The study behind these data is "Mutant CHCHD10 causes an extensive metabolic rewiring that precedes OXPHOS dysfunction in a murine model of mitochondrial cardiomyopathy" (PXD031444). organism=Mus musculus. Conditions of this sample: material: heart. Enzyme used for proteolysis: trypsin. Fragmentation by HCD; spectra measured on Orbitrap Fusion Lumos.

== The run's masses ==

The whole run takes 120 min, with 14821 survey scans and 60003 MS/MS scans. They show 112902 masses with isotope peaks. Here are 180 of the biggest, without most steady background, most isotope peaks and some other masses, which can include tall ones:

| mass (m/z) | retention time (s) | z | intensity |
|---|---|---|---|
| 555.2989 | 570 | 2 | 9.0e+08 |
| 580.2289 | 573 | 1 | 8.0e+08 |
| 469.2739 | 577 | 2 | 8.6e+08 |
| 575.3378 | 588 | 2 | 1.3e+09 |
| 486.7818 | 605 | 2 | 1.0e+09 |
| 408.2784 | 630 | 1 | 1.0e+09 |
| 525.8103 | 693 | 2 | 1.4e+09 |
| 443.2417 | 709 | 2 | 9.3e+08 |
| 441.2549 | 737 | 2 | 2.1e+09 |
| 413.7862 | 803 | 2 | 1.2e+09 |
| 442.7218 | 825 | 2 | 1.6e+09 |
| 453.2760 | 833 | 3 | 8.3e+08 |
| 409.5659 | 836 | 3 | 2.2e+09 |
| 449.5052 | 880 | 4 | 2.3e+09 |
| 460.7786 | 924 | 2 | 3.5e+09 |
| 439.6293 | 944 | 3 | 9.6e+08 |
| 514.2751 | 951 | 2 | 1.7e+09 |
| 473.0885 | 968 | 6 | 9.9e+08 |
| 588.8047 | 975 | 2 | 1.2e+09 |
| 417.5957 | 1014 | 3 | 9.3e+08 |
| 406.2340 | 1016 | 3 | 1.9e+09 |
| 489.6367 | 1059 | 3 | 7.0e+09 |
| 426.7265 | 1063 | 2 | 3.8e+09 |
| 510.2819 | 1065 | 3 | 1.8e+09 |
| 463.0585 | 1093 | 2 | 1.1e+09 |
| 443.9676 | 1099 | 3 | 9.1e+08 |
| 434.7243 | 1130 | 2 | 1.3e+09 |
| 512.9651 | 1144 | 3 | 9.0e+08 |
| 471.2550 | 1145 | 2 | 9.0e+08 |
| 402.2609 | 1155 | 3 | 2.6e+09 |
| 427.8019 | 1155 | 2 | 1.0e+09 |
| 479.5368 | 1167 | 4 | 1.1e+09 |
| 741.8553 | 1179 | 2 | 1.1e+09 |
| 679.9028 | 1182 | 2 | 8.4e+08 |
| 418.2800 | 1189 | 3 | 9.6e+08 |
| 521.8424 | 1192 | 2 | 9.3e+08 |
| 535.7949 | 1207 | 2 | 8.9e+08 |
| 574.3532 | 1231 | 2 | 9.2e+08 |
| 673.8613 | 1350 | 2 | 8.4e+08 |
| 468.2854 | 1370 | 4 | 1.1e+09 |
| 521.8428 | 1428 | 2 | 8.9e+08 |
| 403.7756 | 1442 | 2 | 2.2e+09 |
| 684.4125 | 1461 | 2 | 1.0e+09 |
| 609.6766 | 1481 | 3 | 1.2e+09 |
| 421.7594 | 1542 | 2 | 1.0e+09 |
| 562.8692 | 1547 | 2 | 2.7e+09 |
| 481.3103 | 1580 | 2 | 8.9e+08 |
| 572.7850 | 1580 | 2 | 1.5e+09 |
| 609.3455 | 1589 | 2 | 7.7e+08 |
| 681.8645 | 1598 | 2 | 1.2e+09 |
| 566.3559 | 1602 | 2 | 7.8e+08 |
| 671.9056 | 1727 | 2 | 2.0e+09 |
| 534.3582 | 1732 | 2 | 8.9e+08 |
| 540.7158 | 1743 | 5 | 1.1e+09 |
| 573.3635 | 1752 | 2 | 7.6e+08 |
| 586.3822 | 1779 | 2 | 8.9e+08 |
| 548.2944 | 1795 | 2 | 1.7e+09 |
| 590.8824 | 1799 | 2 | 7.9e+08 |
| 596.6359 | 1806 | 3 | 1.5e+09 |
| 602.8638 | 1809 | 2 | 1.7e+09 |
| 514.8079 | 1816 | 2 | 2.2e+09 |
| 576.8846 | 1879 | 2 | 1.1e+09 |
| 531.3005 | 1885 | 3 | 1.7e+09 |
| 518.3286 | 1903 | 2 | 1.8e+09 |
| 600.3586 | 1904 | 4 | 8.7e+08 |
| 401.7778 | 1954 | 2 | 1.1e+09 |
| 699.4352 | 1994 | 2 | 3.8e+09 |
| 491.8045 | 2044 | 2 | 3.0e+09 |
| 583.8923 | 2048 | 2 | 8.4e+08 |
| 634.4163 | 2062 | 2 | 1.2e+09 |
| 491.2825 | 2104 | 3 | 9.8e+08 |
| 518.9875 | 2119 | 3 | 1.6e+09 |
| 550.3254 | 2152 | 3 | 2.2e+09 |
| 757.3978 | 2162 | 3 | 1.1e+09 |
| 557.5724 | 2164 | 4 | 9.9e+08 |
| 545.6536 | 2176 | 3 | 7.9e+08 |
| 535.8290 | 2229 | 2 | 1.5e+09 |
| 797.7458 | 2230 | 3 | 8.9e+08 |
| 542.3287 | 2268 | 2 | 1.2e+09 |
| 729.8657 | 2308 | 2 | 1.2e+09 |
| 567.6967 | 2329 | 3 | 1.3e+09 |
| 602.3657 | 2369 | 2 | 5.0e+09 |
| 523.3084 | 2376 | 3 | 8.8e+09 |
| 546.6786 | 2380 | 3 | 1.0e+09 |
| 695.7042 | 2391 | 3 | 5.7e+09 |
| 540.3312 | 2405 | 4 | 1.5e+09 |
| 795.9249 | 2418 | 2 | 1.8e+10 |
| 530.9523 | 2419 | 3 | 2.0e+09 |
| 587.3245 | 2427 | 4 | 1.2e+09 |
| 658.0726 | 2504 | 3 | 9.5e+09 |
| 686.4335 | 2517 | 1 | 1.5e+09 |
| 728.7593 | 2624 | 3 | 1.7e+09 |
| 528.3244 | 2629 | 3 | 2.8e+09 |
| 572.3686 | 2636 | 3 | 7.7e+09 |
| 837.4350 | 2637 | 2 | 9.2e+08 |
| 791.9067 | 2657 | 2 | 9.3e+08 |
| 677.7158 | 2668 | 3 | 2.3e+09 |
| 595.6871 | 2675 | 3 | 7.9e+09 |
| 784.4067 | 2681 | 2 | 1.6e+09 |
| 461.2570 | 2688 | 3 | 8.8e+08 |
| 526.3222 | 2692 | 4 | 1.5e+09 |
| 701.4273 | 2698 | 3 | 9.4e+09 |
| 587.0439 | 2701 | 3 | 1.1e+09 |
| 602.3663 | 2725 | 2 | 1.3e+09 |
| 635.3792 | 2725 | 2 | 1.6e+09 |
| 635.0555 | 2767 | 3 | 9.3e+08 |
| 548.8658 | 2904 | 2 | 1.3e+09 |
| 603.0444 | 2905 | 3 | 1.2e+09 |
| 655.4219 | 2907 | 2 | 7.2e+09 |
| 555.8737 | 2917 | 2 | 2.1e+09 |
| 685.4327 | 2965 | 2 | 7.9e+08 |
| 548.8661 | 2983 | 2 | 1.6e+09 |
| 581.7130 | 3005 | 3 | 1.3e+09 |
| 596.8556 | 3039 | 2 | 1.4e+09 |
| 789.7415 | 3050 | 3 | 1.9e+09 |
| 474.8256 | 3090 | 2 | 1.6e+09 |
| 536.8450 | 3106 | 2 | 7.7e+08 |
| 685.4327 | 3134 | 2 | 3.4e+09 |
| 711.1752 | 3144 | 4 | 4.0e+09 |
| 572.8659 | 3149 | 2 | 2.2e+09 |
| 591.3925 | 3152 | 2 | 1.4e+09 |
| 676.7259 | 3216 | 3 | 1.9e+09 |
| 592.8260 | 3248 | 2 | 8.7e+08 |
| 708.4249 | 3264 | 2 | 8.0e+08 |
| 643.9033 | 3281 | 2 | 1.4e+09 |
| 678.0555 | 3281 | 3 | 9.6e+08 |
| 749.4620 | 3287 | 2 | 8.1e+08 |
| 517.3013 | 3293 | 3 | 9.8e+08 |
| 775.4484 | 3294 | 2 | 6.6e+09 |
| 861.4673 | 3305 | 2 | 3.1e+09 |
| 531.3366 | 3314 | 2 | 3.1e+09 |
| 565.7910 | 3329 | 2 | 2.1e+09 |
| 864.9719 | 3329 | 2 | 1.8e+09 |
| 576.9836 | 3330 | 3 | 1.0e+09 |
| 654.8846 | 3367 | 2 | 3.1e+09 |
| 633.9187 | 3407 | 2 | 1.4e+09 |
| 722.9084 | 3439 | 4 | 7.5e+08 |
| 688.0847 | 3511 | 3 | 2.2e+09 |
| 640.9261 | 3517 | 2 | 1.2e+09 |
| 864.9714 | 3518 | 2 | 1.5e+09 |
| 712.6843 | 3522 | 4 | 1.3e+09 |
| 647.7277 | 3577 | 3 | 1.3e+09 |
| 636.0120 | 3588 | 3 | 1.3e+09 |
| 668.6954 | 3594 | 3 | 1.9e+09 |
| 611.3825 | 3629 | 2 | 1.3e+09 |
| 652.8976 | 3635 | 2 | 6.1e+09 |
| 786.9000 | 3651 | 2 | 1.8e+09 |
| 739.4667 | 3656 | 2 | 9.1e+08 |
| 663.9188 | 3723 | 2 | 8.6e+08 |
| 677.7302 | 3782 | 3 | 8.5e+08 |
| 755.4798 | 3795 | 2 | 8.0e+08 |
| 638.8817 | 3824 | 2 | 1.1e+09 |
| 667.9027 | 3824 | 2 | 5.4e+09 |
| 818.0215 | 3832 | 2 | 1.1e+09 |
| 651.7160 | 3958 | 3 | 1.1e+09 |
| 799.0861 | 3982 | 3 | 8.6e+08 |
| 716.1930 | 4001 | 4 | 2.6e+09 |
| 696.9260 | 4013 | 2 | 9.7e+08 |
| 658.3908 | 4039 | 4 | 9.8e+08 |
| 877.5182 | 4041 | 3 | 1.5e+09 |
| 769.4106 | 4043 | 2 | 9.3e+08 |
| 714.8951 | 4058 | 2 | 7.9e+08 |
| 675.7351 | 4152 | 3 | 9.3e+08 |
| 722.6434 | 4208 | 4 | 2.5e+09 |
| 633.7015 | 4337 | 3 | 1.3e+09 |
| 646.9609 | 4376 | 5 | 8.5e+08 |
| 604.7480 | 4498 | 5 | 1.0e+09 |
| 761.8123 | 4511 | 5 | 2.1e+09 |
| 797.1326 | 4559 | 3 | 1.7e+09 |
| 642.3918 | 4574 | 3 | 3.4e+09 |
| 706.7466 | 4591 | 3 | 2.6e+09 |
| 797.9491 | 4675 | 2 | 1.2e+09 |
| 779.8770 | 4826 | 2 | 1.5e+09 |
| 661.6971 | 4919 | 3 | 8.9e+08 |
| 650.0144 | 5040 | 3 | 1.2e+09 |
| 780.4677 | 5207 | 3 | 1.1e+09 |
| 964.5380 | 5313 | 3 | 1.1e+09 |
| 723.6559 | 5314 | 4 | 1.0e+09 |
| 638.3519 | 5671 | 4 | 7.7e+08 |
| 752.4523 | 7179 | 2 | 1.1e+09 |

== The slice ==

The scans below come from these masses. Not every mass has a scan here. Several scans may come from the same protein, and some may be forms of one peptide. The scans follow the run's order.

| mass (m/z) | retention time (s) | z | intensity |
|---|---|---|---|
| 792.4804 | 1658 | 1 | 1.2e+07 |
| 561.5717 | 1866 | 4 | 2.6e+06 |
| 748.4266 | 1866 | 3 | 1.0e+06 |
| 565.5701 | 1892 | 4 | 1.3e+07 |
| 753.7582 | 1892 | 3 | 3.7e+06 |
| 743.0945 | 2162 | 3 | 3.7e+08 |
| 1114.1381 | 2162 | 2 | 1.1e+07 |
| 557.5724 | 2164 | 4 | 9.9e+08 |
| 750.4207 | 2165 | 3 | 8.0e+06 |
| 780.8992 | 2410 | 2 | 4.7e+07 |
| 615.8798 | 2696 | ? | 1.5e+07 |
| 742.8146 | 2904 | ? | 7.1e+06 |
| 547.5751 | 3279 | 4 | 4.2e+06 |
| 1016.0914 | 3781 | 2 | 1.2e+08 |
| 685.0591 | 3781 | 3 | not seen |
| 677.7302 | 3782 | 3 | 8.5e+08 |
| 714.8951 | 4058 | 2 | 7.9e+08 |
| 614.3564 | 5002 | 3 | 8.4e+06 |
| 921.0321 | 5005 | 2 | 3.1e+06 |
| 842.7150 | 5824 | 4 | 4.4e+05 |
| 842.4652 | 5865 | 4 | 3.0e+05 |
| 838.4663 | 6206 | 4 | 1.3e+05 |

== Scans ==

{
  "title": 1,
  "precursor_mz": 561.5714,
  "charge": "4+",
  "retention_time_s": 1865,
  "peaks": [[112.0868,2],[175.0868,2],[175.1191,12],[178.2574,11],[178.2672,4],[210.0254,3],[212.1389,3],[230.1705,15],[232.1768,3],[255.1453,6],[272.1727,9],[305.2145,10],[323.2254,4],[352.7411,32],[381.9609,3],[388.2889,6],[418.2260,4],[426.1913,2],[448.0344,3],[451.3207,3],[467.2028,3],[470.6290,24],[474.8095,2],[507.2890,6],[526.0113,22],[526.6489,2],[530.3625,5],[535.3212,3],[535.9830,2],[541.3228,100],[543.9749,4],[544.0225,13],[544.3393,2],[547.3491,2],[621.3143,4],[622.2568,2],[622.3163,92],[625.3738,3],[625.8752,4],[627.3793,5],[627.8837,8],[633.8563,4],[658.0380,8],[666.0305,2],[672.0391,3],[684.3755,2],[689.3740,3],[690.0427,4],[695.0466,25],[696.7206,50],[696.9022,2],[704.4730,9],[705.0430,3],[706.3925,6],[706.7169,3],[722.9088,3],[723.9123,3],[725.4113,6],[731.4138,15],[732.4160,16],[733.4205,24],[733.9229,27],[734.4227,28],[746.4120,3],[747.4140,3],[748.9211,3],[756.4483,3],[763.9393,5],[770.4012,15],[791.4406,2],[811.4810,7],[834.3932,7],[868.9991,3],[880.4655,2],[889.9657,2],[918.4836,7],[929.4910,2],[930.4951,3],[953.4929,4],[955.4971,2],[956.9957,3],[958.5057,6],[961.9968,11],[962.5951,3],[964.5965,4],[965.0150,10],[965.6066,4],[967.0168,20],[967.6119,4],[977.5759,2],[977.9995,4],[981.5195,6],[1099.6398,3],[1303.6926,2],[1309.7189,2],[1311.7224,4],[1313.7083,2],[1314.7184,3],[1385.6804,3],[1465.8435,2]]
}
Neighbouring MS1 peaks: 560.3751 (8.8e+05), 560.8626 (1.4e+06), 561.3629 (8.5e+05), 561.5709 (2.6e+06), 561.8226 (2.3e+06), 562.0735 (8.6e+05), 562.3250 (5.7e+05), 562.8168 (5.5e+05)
Labelled peaks: 175.1191 [y1 +R], 272.1727 [y2 +P], 704.4730 [y3 +K(tmtpro)], 352.7411 [y3 2+], 977.5759 [y6 +TGD], 470.6290 [y7 3+ +K(tmtpro)], 811.4810 [y9 2+ +PD], 541.3228 [y9 3+], 868.9991 [y10 2+ +D], 507.2890 [b1 +(tmtpro)-W(ox)], 622.3163 [b2 +D], 834.3932 [b4 +PD], 633.8563 [b5 2+ +K(tmtpro)], 684.3755 [b6 2+ +T], 770.4012 [b8 2+ +GD], 658.0380 [b9 3+ +K(tmtpro)], 255.1453 [y2-NH3], 918.4836 [int. PDK(tmtpro)TGD], 112.0868 [imm. R-NH3], 305.2145 [intact tag]
Candidate peptides: {"(tmtpro)-W(ox)DPDK(tmtpro)TGDK(tmtpro)PR": "90%"}

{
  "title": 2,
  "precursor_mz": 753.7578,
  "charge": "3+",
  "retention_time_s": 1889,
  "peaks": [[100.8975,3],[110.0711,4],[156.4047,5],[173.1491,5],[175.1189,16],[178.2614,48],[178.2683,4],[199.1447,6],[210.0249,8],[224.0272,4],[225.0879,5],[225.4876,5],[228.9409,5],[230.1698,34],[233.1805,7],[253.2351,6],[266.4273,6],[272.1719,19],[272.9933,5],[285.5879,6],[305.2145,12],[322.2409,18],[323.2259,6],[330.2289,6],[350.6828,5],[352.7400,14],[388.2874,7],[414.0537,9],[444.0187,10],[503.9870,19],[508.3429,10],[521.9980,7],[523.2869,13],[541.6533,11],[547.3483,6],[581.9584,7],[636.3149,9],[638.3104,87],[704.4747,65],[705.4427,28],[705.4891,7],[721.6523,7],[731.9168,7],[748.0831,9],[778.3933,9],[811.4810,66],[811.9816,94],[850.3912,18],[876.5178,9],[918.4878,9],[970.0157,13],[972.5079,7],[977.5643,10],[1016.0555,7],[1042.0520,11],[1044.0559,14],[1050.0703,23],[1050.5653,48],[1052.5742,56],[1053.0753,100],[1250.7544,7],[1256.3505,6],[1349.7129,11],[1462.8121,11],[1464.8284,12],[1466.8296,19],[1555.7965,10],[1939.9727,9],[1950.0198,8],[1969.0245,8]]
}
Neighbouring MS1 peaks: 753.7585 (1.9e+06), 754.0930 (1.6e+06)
Relative to scan 1, the neutral mass is about 16.00 Da heavier. The peaks in common include that scan's y1, y2, y3, y3 2+, y6 and y9 2+. Shifted by that mass, divided by the ion's charge: scan 1's b1 to 523.2869, b2 to 638.3104, b4 to 850.3912, b8 2+ to 778.3933.
Labelled peaks: 175.1189 [y1 +R], 272.1719 [y2 +P], 704.4747 [y3 +K(tmtpro)], 352.7400 [y3 2+], 876.5178 [y5 +GD], 977.5643 [y6 +T], 705.4427 [y7 2+ +K(tmtpro)], 811.4810 [y9 2+ +PD], 523.2869 [b1 +(tmtpro)-W(diox)], 638.3104 [b2 +D], 850.3912 [b4 +PD], 1555.7965 [b8], 778.3933 [b8 2+], 748.0831 [parent-NH3 3+], 918.4878 [int. PDK(tmtpro)TGD], 305.2145 [intact tag], 811.9816 [y9 2+ iso1]
Candidate peptides: {"(tmtpro)-W(diox)DPDK(tmtpro)TGDK(tmtpro)PR": "90%"}

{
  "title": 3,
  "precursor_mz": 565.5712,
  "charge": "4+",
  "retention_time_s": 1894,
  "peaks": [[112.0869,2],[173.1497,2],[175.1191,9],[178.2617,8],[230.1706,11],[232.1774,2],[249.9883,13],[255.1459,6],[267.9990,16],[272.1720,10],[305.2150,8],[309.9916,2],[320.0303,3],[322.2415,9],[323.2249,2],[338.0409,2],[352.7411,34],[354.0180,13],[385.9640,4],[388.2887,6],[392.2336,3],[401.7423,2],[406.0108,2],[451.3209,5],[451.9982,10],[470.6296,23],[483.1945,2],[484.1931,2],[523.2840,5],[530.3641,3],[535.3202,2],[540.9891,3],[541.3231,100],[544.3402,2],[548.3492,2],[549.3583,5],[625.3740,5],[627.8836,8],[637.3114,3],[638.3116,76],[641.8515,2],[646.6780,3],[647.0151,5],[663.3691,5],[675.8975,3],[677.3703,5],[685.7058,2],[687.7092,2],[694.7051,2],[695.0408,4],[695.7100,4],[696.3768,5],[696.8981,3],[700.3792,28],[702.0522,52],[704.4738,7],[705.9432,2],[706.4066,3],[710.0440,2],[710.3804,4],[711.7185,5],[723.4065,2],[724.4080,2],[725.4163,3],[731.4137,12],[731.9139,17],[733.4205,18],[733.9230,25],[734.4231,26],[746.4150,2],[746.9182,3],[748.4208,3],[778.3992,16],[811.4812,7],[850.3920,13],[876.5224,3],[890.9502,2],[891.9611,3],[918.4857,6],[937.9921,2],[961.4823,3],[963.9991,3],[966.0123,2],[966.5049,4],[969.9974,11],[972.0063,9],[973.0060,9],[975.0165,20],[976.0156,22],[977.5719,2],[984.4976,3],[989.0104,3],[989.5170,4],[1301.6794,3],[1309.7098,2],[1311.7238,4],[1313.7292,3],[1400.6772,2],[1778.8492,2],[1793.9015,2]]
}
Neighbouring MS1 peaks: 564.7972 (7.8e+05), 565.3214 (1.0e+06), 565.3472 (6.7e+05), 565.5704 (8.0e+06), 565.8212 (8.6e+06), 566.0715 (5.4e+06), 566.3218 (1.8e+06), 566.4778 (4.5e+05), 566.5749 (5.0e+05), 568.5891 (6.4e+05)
The same neutral mass as scan 2, at another charge and at about the same time. The peaks in common include scan 2's b8 2+, y1, y2, y3, y3 2+, y5, y6 and y9 2+.
Labelled peaks: 175.1191 [y1 +R], 272.1720 [y2 +P], 704.4738 [y3 +K(tmtpro)], 352.7411 [y3 2+], 876.5224 [y5 +GD], 977.5719 [y6 +T], 470.6296 [y7 3+ +K(tmtpro)], 811.4812 [y9 2+ +PD], 541.3231 [y9 3+], 523.2840 [b1 +(tmtpro)-W(diox)], 638.3116 [b2 +D], 850.3920 [b4 +PD], 641.8515 [b5 2+ +K(tmtpro)], 778.3992 [b8 2+ +TGD], 663.3691 [b9 3+ +K(tmtpro)], 255.1459 [y2-NH3], 401.7423 [y4-NH3 2+], 706.4066 [int. DK(tmtpro)TG], 918.4857 [int. PDK(tmtpro)TGD], 112.0869 [imm. R-NH3], 305.2150 [intact tag]
Candidate peptides: {"(tmtpro)-W(diox)DPDK(tmtpro)TGDK(tmtpro)PR": "90%"}

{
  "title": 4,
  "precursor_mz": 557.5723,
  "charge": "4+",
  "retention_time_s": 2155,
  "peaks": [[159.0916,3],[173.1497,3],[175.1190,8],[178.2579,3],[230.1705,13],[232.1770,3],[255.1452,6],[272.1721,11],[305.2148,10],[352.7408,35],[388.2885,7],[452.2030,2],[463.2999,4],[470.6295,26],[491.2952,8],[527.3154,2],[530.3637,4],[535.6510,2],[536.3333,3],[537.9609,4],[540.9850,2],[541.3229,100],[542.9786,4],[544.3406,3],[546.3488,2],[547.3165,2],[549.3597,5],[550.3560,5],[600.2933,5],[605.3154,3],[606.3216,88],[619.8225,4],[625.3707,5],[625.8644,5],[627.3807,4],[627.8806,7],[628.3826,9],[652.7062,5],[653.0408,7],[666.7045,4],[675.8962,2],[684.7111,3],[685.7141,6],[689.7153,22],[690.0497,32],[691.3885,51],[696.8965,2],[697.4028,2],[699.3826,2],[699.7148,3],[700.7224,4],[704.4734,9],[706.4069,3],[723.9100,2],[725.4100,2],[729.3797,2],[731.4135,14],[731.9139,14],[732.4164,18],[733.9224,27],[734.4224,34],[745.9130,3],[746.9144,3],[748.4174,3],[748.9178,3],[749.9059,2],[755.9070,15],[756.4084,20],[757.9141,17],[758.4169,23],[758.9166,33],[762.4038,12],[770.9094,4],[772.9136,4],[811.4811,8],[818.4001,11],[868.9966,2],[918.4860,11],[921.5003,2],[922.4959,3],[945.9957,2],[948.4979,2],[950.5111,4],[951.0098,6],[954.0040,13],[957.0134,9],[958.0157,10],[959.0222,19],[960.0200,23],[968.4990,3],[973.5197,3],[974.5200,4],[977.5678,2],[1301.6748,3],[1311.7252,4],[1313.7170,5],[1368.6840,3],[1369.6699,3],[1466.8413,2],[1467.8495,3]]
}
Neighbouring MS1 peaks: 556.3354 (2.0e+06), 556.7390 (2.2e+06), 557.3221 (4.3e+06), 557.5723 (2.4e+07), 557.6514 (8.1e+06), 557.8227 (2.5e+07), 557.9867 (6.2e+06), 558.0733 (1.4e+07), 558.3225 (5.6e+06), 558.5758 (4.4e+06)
Compared with scan 1, this peptide measures about 16.00 Da lighter. Recurring here: that scan's y2, y3, y3 2+, y6, y7 3+, y9 2+, y9 3+ and y10 2+. Moved by the same mass, divided by the ion's charge: that scan's b1 to 491.2952, b2 to 606.3216, b4 to 818.4001, b8 2+ to 762.4038, b9 3+ to 652.7062.
Labelled peaks: 175.1190 [y1 +R], 272.1721 [y2 +P], 704.4734 [y3 +K(tmtpro)], 352.7408 [y3 2+], 977.5678 [y6 +TGD], 470.6295 [y7 3+ +K(tmtpro)], 811.4811 [y9 2+ +PD], 541.3229 [y9 3+], 868.9966 [y10 2+ +D], 491.2952 [b1 +(tmtpro)-W], 606.3216 [b2 +D], 818.4001 [b4 +PD], 762.4038 [b8 2+], 652.7062 [b9 3+ +K(tmtpro)], 255.1452 [y2-NH3], 463.2999 [a1], 706.4069 [int. DK(tmtpro)TG], 918.4860 [int. PDK(tmtpro)TGD], 159.0916 [imm. W], 305.2148 [intact tag], 653.0408 [b9 3+ iso1]
Candidate peptides: {"(tmtpro)-WDPDK(tmtpro)TGDK(tmtpro)PR": "99%"}

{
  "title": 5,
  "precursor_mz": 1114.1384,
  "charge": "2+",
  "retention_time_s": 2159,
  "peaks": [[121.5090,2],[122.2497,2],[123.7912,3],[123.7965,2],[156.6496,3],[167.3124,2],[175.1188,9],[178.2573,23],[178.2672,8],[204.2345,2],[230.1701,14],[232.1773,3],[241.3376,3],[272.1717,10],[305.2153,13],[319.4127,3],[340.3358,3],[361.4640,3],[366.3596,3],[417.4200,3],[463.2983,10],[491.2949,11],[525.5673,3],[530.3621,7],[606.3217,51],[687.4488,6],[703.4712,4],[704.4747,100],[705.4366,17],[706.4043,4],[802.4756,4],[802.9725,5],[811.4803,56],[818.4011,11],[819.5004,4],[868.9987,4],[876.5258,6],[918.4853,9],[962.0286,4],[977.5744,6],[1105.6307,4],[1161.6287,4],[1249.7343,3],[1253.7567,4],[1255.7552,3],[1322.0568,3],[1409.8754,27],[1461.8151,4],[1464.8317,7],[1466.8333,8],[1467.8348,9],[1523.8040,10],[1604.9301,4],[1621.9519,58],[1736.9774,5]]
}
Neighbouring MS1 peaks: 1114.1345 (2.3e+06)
Same neutral mass as scan 4, at another charge and at about the same time. The peaks in common include that scan's b2, b4, y1, y2, y3, y6, y9 2+ and y10 2+.
Labelled peaks: 175.1188 [y1 +R], 272.1717 [y2 +P], 704.4747 [y3 +K(tmtpro)], 819.5004 [y4 +D], 876.5258 [y5 +G], 977.5744 [y6 +T], 1409.8754 [y7 +K(tmtpro)], 705.4366 [y7 2+], 1621.9519 [y9 +PD], 811.4803 [y9 2+], 1736.9774 [y10 +D], 868.9987 [y10 2+], 491.2949 [b1 +(tmtpro)-W], 606.3217 [b2 +D], 818.4011 [b4 +PD], 1523.8040 [b8], 687.4488 [y3-NH3], 802.4756 [y4-NH3], 1604.9301 [y9-NH3], 802.9725 [y9-NH3 2+], 463.2983 [a1], 1105.6307 [parent-NH3 2+], 530.3621 [int. K(tmtpro)P], 706.4043 [int. DK(tmtpro)TG], 918.4853 [int. PDK(tmtpro)TGD], 305.2153 [intact tag]
Candidate peptides: {"(tmtpro)-WDPDK(tmtpro)TGDK(tmtpro)PR": "99%"}

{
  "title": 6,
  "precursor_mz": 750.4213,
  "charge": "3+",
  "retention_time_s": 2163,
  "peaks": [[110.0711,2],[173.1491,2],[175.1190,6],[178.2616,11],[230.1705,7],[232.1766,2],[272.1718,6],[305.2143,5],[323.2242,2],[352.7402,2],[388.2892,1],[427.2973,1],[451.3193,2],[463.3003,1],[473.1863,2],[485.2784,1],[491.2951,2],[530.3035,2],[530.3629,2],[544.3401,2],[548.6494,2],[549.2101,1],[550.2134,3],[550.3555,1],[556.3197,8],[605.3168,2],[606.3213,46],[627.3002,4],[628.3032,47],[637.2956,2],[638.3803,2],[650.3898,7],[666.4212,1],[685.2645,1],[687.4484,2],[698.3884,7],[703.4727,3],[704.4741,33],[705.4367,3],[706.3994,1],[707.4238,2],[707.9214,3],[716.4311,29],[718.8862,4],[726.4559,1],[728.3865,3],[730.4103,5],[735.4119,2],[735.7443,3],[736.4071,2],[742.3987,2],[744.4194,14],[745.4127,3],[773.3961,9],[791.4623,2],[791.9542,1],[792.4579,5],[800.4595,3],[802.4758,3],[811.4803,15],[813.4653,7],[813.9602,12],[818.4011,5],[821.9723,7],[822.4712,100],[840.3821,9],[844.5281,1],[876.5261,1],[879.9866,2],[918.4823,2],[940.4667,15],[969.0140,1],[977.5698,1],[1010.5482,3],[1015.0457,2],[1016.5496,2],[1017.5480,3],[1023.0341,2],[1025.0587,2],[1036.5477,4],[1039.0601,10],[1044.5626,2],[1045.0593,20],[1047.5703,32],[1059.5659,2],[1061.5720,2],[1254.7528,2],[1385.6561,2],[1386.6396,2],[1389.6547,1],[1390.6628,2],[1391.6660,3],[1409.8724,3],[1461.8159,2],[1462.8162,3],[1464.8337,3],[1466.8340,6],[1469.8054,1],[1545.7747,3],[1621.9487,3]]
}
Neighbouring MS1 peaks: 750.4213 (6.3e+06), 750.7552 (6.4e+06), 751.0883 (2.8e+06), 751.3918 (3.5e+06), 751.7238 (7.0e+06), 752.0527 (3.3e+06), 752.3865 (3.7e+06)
Against scan 5, this peptide measures about 21.98 Da heavier. Shared peaks include scan 5's y2, y3, y5, y6, y7, y7 2+, y9 and y9 2+. Moved by the same mass, divided by the ion's charge: scan 5's b2 to 628.3032, b4 to 840.3821, b8 to 1545.7747, y10 2+ to 879.9866.
Labelled peaks: 175.1190 [y1 +R], 272.1718 [y2 +P], 704.4741 [y3 +K(tmtpro)], 352.7402 [y3 2+], 876.5261 [y5 +GD], 977.5698 [y6 +T], 1409.8724 [y7 +K(tmtpro)], 705.4367 [y7 2+], 1621.9487 [y9 +PD], 811.4803 [y9 2+], 879.9866 [y10 2+ +D(na)], 491.2951 [b1 +(tmtpro)-W], 628.3032 [b2 +D(na)], 840.3821 [b4 +PD], 1545.7747 [b8], 773.3961 [b8 2+], 687.4484 [y3-NH3], 802.4758 [y4-NH3], 463.3003 [a1], 744.4194 [parent-H2O 3+], 918.4823 [int. PDK(tmtpro)TGD], 305.2143 [intact tag]
Candidate peptides: {"(tmtpro)-WDPDK(tmtpro)TGDK(tmtpro)PR with a sodium ion in place of a proton (+21.982 Da); the site is not settled": "90%"}

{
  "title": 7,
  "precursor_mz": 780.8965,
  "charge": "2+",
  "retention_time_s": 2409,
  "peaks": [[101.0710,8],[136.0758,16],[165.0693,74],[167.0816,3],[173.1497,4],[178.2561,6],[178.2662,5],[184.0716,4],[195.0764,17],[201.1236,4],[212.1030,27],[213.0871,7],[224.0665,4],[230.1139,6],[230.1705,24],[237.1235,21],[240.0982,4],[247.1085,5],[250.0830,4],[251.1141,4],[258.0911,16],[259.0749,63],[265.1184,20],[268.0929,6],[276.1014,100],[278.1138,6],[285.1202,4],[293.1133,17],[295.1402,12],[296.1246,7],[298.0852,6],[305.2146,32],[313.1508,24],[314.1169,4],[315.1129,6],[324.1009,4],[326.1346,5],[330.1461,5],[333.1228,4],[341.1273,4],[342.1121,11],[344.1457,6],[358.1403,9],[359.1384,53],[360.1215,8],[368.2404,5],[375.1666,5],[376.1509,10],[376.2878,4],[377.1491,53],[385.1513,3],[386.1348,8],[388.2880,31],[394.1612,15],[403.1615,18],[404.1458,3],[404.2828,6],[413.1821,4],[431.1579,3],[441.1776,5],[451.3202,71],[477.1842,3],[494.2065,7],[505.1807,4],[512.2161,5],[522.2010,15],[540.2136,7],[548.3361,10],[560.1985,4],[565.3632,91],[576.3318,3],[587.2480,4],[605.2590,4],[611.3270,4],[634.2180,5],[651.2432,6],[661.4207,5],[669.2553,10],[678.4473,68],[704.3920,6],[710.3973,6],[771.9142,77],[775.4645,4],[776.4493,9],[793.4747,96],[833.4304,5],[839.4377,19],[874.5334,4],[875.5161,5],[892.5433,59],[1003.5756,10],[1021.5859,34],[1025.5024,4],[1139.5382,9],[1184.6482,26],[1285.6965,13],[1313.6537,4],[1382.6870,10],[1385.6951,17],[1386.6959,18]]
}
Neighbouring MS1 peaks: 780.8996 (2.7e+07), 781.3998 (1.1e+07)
Labelled peaks: 451.3202 [y1 +K(tmtpro)], 565.3632 [y2 +N], 678.4473 [y3 +L], 793.4747 [y4 +D], 892.5433 [y5 +V], 1021.5859 [y6 +E], 1184.6482 [y7 +Y], 1285.6965 [y8 +T], 276.1014 [b2 +M(ox)Q], 377.1491 [b3 +T], 540.2136 [b4 +Y], 669.2553 [b5 +E], 548.3361 [y2-NH3], 661.4207 [y3-NH3], 775.4645 [y4-H2O], 776.4493 [y4-NH3], 874.5334 [y5-H2O], 875.5161 [y5-NH3], 1003.5756 [y6-H2O], 212.1030 [b2-CH4SO], 258.0911 [b2-H2O], 259.0749 [b2-NH3], 313.1508 [b3-CH4SO], 359.1384 [b3-H2O], 360.1215 [b3-NH3], 522.2010 [b4-H2O], 605.2590 [b5-CH4SO], 651.2432 [b5-H2O], 512.2161 [a4], 230.1139 [int. QT], 237.1235 [int. TY-CO], 247.1085 [int. TY-H2O], 265.1184 [int. TY], 293.1133 [int. YE], 326.1346 [int. EVD-H2O], 344.1457 [int. EVD], 376.1509 [int. TYE-H2O], 394.1612 [int. TYE], 101.0710 [imm. Q], 136.0758 [imm. Y], 305.2146 [intact tag]
Candidate peptides: {"M(ox)QTYEVDLNK(tmtpro)": "99%"}

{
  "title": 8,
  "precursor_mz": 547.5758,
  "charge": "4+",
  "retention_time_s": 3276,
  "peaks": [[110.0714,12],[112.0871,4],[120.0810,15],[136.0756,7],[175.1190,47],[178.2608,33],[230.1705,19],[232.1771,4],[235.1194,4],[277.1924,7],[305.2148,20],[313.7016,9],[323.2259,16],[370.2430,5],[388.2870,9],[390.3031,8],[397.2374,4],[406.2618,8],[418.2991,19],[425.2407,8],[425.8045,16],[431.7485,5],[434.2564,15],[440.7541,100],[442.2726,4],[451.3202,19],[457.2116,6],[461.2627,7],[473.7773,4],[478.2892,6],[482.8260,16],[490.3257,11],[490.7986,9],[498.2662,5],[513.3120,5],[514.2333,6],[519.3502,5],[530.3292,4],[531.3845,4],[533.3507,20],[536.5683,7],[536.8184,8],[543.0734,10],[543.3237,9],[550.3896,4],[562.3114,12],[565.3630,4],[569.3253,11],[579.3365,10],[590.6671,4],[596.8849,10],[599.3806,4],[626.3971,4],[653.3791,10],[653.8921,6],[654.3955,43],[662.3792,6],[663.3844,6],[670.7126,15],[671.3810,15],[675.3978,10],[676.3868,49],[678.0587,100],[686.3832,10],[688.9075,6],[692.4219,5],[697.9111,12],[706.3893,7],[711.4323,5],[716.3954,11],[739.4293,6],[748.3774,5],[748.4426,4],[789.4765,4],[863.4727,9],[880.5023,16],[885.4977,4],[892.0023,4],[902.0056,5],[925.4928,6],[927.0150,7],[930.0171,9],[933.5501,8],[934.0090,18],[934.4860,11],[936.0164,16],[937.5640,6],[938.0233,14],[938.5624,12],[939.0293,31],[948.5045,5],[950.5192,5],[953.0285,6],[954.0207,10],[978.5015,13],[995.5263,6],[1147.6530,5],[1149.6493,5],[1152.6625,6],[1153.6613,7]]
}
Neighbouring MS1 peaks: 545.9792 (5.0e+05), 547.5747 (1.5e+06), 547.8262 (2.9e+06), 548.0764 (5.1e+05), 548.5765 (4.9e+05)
Labelled peaks: 175.1190 [y1 +R], 478.2892 [y3 +FR], 579.3365 [y4 +T], 692.4219 [y5 +L], 397.2374 [y6 2+ +T], 880.5023 [y7 +S], 440.7541 [y7 2+], 995.5263 [y8 +D], 498.2662 [y8 2+], 885.4977 [y12 2+], 590.6671 [y12 3+], 418.2991 [b1 +(tmtpro)-I], 425.8045 [b2 2+ +K(tmtpro)], 482.8260 [b3 2+ +N], 596.8849 [b5 2+ +EV], 654.3955 [b6 2+ +D], 697.9111 [b7 2+ +S], 748.4426 [b8 2+ +T], 461.2627 [y3-NH3], 562.3114 [y4-NH3], 675.3978 [y5-NH3], 863.4727 [y7-NH3], 431.7485 [y7-H2O 2+], 978.5015 [y8-NH3], 688.9075 [b7-H2O 2+], 739.4293 [b8-H2O 2+], 390.3031 [a1], 543.0734 [parent-H2O 4+], 543.3237 [parent-NH3 4+], 112.0871 [imm. R-NH3], 120.0810 [imm. F], 305.2148 [intact tag]
Candidate peptides: {"(tmtpro)-IK(tmtpro)NEVDSTLTFRR": "99%"}

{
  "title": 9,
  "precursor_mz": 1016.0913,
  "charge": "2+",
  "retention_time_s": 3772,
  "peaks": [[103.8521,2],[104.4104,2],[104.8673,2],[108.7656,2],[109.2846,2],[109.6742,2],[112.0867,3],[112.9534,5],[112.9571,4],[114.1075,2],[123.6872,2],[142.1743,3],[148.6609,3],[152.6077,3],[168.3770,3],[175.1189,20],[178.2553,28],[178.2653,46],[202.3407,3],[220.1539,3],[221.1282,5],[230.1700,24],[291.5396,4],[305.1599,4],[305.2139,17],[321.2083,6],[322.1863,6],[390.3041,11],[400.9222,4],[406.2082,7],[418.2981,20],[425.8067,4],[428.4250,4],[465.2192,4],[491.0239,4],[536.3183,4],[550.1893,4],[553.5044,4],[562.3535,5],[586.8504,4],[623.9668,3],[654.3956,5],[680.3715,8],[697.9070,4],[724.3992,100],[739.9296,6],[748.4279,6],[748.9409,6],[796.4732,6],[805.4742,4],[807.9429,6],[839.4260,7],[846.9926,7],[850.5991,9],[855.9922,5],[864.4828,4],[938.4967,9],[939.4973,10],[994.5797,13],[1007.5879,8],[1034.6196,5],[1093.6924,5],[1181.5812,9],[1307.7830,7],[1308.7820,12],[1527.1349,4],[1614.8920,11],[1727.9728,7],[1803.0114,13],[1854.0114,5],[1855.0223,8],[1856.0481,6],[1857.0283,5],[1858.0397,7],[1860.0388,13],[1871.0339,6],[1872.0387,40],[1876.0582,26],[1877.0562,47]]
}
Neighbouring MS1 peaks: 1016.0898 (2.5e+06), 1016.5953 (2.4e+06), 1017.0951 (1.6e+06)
Relative to scan 8, the neutral mass is about 156.11 Da lighter. Shared peaks include that scan's b1, b6 2+, b7 2+, b8 2+ and y1. Moved by the same mass: scan 8's y3 to 322.1863 (y2 here), y5 to 536.3183 (y4 here), y7 to 724.3992 (y6 here), y8 to 839.4260 (y7 here).
Labelled peaks: 175.1189 [y1 +R], 322.1863 [y2 +F], 536.3183 [y4 +LT], 724.3992 [y6 +ST], 839.4260 [y7 +D], 938.4967 [y8 +V], 1181.5812 [y10 +NE], 418.2981 [b1 +(tmtpro)-I], 850.5991 [b2 +K(tmtpro)], 1093.6924 [b4 +NE], 1307.7830 [b6 +VD], 654.3956 [b6 2+], 697.9070 [b7 2+ +S], 748.4279 [b8 2+ +T], 305.1599 [y2-NH3], 406.2082 [y3-NH3], 846.9926 [b10-NH3 2+], 390.3041 [a1], 1007.5879 [parent-NH3 2+], 112.0867 [imm. R-NH3], 305.2139 [intact tag], 939.4973 [y8 iso1]
Candidate peptides: {"(tmtpro)-IK(tmtpro)NEVDSTLTFR": "99%"}

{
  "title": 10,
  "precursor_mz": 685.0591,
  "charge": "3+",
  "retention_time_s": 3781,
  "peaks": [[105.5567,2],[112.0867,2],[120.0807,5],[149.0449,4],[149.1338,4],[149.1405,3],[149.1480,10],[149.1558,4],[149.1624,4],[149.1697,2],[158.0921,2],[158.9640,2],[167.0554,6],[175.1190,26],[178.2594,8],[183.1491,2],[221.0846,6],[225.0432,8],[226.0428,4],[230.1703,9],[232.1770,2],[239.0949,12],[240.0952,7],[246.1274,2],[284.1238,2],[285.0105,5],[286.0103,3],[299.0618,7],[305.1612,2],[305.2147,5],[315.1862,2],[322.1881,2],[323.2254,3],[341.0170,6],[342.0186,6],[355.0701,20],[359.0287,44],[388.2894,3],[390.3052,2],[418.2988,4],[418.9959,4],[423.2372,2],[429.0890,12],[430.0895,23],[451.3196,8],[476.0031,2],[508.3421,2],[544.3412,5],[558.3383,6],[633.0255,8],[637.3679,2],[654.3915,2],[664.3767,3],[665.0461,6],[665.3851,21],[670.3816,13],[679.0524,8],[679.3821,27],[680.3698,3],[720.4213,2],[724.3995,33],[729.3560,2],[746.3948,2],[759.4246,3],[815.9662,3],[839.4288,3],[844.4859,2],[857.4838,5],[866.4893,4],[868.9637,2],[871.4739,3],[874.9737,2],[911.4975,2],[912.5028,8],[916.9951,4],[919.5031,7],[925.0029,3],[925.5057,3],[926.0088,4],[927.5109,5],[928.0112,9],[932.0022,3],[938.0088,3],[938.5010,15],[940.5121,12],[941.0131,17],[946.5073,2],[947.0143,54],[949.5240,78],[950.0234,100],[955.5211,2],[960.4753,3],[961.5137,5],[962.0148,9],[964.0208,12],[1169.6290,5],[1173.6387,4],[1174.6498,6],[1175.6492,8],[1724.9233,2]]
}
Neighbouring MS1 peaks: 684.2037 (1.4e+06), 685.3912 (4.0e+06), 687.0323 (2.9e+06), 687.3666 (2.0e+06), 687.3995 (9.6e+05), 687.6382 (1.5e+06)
Compared with scan 9, this peptide measures about 21.99 Da heavier. The peaks in common include scan 9's b1, y1, y2, y6, y7 and y8. Moved by the same mass, divided by the ion's charge: that scan's b6 2+ to 665.3851, b8 2+ to 759.4246.
Labelled peaks: 175.1190 [y1 +R], 322.1881 [y2 +F], 423.2372 [y3 +T], 637.3679 [y5 +TL], 724.3995 [y6 +S], 839.4288 [y7 +D], 938.5010 [y8 +V], 418.2988 [b1 +(tmtpro)-I], 558.3383 [b4 2+ +K(tmtpro)NE(na)], 665.3851 [b6 2+ +VD], 759.4246 [b8 2+ +ST], 815.9662 [b9 2+ +L], 866.4893 [b10 2+ +T], 158.0921 [y1-NH3], 305.1612 [y2-NH3], 857.4838 [b10-H2O 2+], 390.3052 [a1], 679.0524 [parent-H2O 3+], 679.3821 [parent-NH3 3+], 112.0867 [imm. R-NH3], 120.0807 [imm. F], 305.2147 [intact tag]
Candidate peptides: {"(tmtpro)-IK(tmtpro)NEVDSTLTFR with a sodium ion in place of a proton (+21.982 Da); the site is not settled": "90%"}

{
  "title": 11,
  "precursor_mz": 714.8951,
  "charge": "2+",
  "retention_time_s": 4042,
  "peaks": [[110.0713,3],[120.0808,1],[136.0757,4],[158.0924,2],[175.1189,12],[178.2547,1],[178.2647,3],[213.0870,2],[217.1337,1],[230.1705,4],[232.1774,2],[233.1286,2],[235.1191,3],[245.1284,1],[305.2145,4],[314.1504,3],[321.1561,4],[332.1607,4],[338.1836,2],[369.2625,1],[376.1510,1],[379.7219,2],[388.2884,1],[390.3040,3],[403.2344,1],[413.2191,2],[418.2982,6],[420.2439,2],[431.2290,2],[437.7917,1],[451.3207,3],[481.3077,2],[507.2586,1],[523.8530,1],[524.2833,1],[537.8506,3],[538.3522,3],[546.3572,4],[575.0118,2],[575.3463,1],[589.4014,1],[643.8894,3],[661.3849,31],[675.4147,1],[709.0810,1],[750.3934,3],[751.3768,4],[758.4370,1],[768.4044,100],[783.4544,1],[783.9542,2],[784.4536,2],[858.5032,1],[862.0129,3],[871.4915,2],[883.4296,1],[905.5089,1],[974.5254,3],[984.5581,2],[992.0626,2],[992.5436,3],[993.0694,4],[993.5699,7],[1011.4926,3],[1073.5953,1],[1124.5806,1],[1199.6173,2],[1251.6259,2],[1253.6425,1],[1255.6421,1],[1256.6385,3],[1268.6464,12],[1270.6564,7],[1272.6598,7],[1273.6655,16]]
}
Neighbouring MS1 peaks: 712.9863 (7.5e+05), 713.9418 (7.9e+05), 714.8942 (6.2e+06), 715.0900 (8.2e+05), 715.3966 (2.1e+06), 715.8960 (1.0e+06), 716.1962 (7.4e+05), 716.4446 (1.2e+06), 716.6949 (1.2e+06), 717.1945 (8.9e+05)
Labelled peaks: 175.1189 [y1 +R], 338.1836 [y2 +Y], 524.2833 [y4 +SV], 768.4044 [y6 +PF], 883.4296 [y7 +D], 1011.4926 [y8 +Q], 418.2982 [b1 +(tmtpro)-L], 546.3572 [b2 +Q], 661.3849 [b3 +D], 758.4370 [b4 +P], 905.5089 [b5 +F], 992.5436 [b6 +S], 158.0924 [y1-NH3], 321.1561 [y2-NH3], 507.2586 [y4-NH3], 750.3934 [y6-H2O], 751.3768 [y6-NH3], 974.5254 [b6-H2O], 1073.5953 [b7-H2O], 390.3040 [a1], 213.0870 [int. DP], 217.1337 [int. PF-CO], 245.1284 [int. PF], 314.1504 [int. PFS-H2O], 332.1607 [int. PFS], 431.2290 [int. PFSV], 120.0808 [imm. F], 136.0757 [imm. Y], 305.2145 [intact tag]
Candidate peptides: {"(tmtpro)-LQDPFSVYR": "99%"}

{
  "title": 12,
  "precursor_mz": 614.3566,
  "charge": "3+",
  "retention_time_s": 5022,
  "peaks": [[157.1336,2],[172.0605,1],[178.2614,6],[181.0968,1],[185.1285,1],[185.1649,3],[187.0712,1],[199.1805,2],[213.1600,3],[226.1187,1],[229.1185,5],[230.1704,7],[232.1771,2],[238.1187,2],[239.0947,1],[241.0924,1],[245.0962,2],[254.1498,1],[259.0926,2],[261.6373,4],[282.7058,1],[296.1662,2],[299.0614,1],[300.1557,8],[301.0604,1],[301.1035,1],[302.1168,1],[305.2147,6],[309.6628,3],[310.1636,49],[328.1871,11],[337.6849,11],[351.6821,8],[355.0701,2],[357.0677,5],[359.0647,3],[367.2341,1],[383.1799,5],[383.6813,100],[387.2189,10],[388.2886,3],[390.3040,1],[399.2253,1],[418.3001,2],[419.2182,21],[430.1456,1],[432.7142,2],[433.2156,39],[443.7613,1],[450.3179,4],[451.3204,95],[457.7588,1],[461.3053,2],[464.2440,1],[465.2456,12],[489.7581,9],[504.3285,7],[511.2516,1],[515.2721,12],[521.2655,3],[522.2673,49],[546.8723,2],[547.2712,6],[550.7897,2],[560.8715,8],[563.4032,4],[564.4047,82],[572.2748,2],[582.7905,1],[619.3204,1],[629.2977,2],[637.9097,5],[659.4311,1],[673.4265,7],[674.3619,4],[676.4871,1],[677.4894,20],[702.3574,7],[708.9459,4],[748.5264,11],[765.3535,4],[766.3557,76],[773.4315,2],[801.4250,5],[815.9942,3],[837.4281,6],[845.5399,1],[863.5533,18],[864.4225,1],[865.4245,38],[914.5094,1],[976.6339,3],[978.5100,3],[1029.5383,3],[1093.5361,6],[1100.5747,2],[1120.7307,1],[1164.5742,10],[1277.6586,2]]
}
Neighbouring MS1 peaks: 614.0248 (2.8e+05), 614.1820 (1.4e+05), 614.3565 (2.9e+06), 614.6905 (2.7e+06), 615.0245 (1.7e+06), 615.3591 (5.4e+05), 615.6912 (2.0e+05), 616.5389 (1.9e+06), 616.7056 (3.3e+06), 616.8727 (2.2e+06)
Labelled peaks: 451.3204 [y1 +K(tmtpro)], 564.4047 [y2 +I], 282.7058 [y2 2+], 677.4894 [y3 +L], 748.5264 [y4 +A], 863.5533 [y5 +D], 976.6339 [y6 +L], 465.2456 [b1 +(tmtpro)-C(cam)], 522.2673 [b2 +G], 619.3204 [b3 +P], 766.3557 [b4 +M(ox)], 865.4245 [b5 +V], 978.5100 [b6 +L], 1093.5361 [b7 +D], 1164.5742 [b8 +A], 1277.6586 [b9 +L], 845.5399 [y5-H2O], 702.3574 [b4-CH4SO], 801.4250 [b5-CH4SO], 914.5094 [b6-CH4SO], 1029.5383 [b7-CH4SO], 1100.5747 [b8-CH4SO], 837.4281 [a5], 157.1336 [int. AL-CO], 185.1285 [int. AL], 185.1649 [int. VL-CO], 187.0712 [int. DA], 213.1600 [int. VL], 229.1185 [int. LD], 245.0962 [int. PM(ox)], 300.1557 [int. LDA], 302.1168 [int. GPM(ox)], 328.1871 [int. VLD], 399.2253 [int. VLDA], 572.2748 [int. PM(ox)VLD], 305.2147 [intact tag]
Candidate peptides: {"(tmtpro)-C(cam)GPM(ox)VLDALIK(tmtpro)": "99%"}

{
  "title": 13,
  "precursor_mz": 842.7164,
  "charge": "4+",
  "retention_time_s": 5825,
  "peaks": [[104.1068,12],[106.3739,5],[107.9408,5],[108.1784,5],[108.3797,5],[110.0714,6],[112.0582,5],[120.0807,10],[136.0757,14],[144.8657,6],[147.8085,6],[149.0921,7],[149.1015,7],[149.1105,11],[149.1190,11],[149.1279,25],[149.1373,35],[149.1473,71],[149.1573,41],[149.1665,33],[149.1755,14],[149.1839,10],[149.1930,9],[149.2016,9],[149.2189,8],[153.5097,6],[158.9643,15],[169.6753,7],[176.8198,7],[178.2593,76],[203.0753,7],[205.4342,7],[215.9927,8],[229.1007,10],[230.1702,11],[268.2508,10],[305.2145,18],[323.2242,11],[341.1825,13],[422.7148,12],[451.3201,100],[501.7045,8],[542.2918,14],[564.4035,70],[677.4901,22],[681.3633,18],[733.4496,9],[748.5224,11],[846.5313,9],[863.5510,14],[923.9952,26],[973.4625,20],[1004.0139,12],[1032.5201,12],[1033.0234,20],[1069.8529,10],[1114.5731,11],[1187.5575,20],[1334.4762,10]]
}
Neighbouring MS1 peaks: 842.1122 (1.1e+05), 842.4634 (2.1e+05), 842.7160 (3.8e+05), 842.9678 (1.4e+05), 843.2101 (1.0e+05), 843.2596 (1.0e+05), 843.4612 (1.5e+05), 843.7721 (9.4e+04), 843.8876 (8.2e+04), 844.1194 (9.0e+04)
Labelled peaks: 451.3201 [y1 +K(tmtpro)], 564.4035 [y2 +I], 677.4901 [y3 +L], 748.5224 [y4 +A], 863.5510 [y5 +D], 681.3633 [b3 +(tmtpro)-M(ox)QT], 973.4625 [b5 +YE], 1187.5575 [b7 +VD], 923.9952 [b10 2+ +LNK(tmtpro)], 1004.0139 [b11 2+ +C(cam)], 1032.5201 [b12 2+ +G], 846.5313 [y5-NH3], 136.0757 [imm. Y], 305.2145 [intact tag], 1033.0234 [b12 2+ iso1]
Candidate peptides: {"(tmtpro)-M(ox)QTYEVDLNK(tmtpro)C(cam)GPMVLDALIK(tmtpro) as its M+1 isotope": "99%"}

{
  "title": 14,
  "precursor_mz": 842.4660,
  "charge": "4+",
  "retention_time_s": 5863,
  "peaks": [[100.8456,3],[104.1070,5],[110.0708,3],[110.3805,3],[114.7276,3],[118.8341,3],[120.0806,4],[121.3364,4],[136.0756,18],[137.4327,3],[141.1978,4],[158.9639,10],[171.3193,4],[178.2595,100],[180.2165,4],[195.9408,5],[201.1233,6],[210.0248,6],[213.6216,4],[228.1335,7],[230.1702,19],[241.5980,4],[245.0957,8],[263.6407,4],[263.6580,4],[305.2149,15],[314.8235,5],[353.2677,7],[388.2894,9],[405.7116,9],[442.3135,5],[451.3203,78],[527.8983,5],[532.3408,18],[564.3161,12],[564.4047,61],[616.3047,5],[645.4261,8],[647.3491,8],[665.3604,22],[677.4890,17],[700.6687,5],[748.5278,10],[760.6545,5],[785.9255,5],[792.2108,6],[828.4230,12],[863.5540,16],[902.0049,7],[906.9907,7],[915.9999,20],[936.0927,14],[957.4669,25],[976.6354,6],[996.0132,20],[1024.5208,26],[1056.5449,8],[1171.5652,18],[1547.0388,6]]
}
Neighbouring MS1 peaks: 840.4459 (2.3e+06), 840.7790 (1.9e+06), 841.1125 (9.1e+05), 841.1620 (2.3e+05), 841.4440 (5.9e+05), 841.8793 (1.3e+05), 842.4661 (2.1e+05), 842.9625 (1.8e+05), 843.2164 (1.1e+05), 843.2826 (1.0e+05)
Compared with scan 12, this peptide measures about 1525.79 Da heavier. The peaks in common include that scan's y1, y2, y3, y4, y5 and y6.
Labelled peaks: 451.3203 [y1 +K(tmtpro)], 564.4047 [y2 +I], 677.4890 [y3 +L], 748.5278 [y4 +A], 863.5540 [y5 +D], 976.6354 [y6 +L], 564.3161 [b2 +(tmtpro)-MQ], 665.3604 [b3 +T], 828.4230 [b4 +Y], 957.4669 [b5 +E], 1056.5449 [b6 +V], 1171.5652 [b7 +D], 915.9999 [b10 2+ +LNK(tmtpro)], 996.0132 [b11 2+ +C(cam)], 1024.5208 [b12 2+ +G], 647.3491 [b3-H2O], 906.9907 [b10-H2O 2+], 228.1335 [int. LN], 245.0957 [int. PM(ox)], 136.0756 [imm. Y], 305.2149 [intact tag]
Candidate peptides: {"(tmtpro)-MQTYEVDLNK(tmtpro)C(cam)GPM(ox)VLDALIK(tmtpro)": "99%"}

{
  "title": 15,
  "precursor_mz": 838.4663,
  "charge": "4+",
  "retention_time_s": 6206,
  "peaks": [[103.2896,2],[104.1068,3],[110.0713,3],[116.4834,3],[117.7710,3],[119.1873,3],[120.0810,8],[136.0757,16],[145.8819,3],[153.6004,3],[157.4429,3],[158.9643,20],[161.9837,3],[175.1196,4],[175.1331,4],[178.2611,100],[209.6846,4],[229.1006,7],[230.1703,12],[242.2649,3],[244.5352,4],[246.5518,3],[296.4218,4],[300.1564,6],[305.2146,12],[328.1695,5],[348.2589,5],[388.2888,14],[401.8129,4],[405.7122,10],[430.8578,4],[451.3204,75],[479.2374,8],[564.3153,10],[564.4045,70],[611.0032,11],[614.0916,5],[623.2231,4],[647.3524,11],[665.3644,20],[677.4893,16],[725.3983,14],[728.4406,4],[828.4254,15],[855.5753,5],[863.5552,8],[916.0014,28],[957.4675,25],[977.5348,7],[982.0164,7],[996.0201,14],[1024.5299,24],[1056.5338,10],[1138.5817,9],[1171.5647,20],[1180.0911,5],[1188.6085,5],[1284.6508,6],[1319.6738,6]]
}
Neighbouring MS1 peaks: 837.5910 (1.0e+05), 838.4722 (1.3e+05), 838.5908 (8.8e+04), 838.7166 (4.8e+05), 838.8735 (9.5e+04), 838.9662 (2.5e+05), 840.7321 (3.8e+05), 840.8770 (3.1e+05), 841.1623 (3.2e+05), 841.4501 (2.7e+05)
Relative to scan 14, the neutral mass is about 16.00 Da lighter. Recurring here: scan 14's b7, b10 2+, b11 2+, b12 2+, y1, y2, y3 and y5.
Labelled peaks: 451.3204 [y1 +K(tmtpro)], 564.4045 [y2 +I], 677.4893 [y3 +L], 863.5552 [y5 +DA], 564.3153 [b2 +(tmtpro)-MQ], 665.3644 [b3 +T], 828.4254 [b4 +Y], 957.4675 [b5 +E], 1056.5338 [b6 +V], 1171.5647 [b7 +D], 1284.6508 [b8 +L], 916.0014 [b10 2+ +NK(tmtpro)], 996.0201 [b11 2+ +C(cam)], 1024.5299 [b12 2+ +G], 1138.5817 [b14 2+ +PM], 647.3524 [b3-H2O], 229.1006 [int. PM], 300.1564 [int. LDA], 328.1695 [int. PMV], 136.0757 [imm. Y], 305.2146 [intact tag]
Candidate peptides: {"(tmtpro)-MQTYEVDLNK(tmtpro)C(cam)GPMVLDALIK(tmtpro)": "99%"}

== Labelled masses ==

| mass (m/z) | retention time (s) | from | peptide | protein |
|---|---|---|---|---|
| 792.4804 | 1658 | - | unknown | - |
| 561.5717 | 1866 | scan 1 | (tmtpro)-W(ox)DPDK(tmtpro)TGDK(tmtpro)PR | Sdhb |
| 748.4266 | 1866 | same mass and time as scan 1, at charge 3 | (tmtpro)-W(ox)DPDK(tmtpro)TGDK(tmtpro)PR | Sdhb |
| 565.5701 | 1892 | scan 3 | (tmtpro)-W(diox)DPDK(tmtpro)TGDK(tmtpro)PR | Sdhb |
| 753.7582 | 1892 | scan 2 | (tmtpro)-W(diox)DPDK(tmtpro)TGDK(tmtpro)PR | Sdhb |
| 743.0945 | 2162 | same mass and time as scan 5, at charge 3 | (tmtpro)-WDPDK(tmtpro)TGDK(tmtpro)PR | Sdhb |
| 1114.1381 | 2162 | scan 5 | (tmtpro)-WDPDK(tmtpro)TGDK(tmtpro)PR | Sdhb |
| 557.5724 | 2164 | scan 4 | (tmtpro)-WDPDK(tmtpro)TGDK(tmtpro)PR | Sdhb |
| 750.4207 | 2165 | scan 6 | (tmtpro)-WDPDK(tmtpro)TGDK(tmtpro)PR with a sodium ion in place of a proton (+21.982 Da) (unlocalised) | Sdhb |
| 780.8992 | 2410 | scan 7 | M(ox)QTYEVDLNK(tmtpro) | Sdhb |
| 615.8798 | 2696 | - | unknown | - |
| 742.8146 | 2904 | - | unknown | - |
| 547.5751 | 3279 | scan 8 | (tmtpro)-IK(tmtpro)NEVDSTLTFRR | Sdhb |
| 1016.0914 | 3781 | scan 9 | (tmtpro)-IK(tmtpro)NEVDSTLTFR | Sdhb |
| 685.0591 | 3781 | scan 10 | (tmtpro)-IK(tmtpro)NEVDSTLTFR + a sodium ion in place of a proton (+21.982 Da) (site open) | Sdhb |
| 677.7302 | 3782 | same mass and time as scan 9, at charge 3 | (tmtpro)-IK(tmtpro)NEVDSTLTFR | Sdhb |
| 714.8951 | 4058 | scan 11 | (tmtpro)-LQDPFSVYR | Sdhb |
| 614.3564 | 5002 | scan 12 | (tmtpro)-C(cam)GPM(ox)VLDALIK(tmtpro) | Sdhb |
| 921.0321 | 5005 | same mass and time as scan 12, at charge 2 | (tmtpro)-C(cam)GPM(ox)VLDALIK(tmtpro) | Sdhb |
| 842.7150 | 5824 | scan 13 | (tmtpro)-M(ox)QTYEVDLNK(tmtpro)C(cam)GPMVLDALIK(tmtpro) as its M+1 isotope | Sdhb |
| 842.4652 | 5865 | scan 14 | (tmtpro)-MQTYEVDLNK(tmtpro)C(cam)GPM(ox)VLDALIK(tmtpro) | Sdhb |
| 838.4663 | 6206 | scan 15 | (tmtpro)-MQTYEVDLNK(tmtpro)C(cam)GPMVLDALIK(tmtpro) | Sdhb |

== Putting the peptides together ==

- Scans 1, 2, 3, 4, 5, 6, 7, 8, 9, 10, 11, 12, 13, 14 and 15: 7 peptides of Succinate dehydrogenase [ubiquinone] iron-sulfur subunit, mitochondrial (Sdhb, Q9CQA3). These scans cover residues 49-93 and 236-244 of its 282 residues.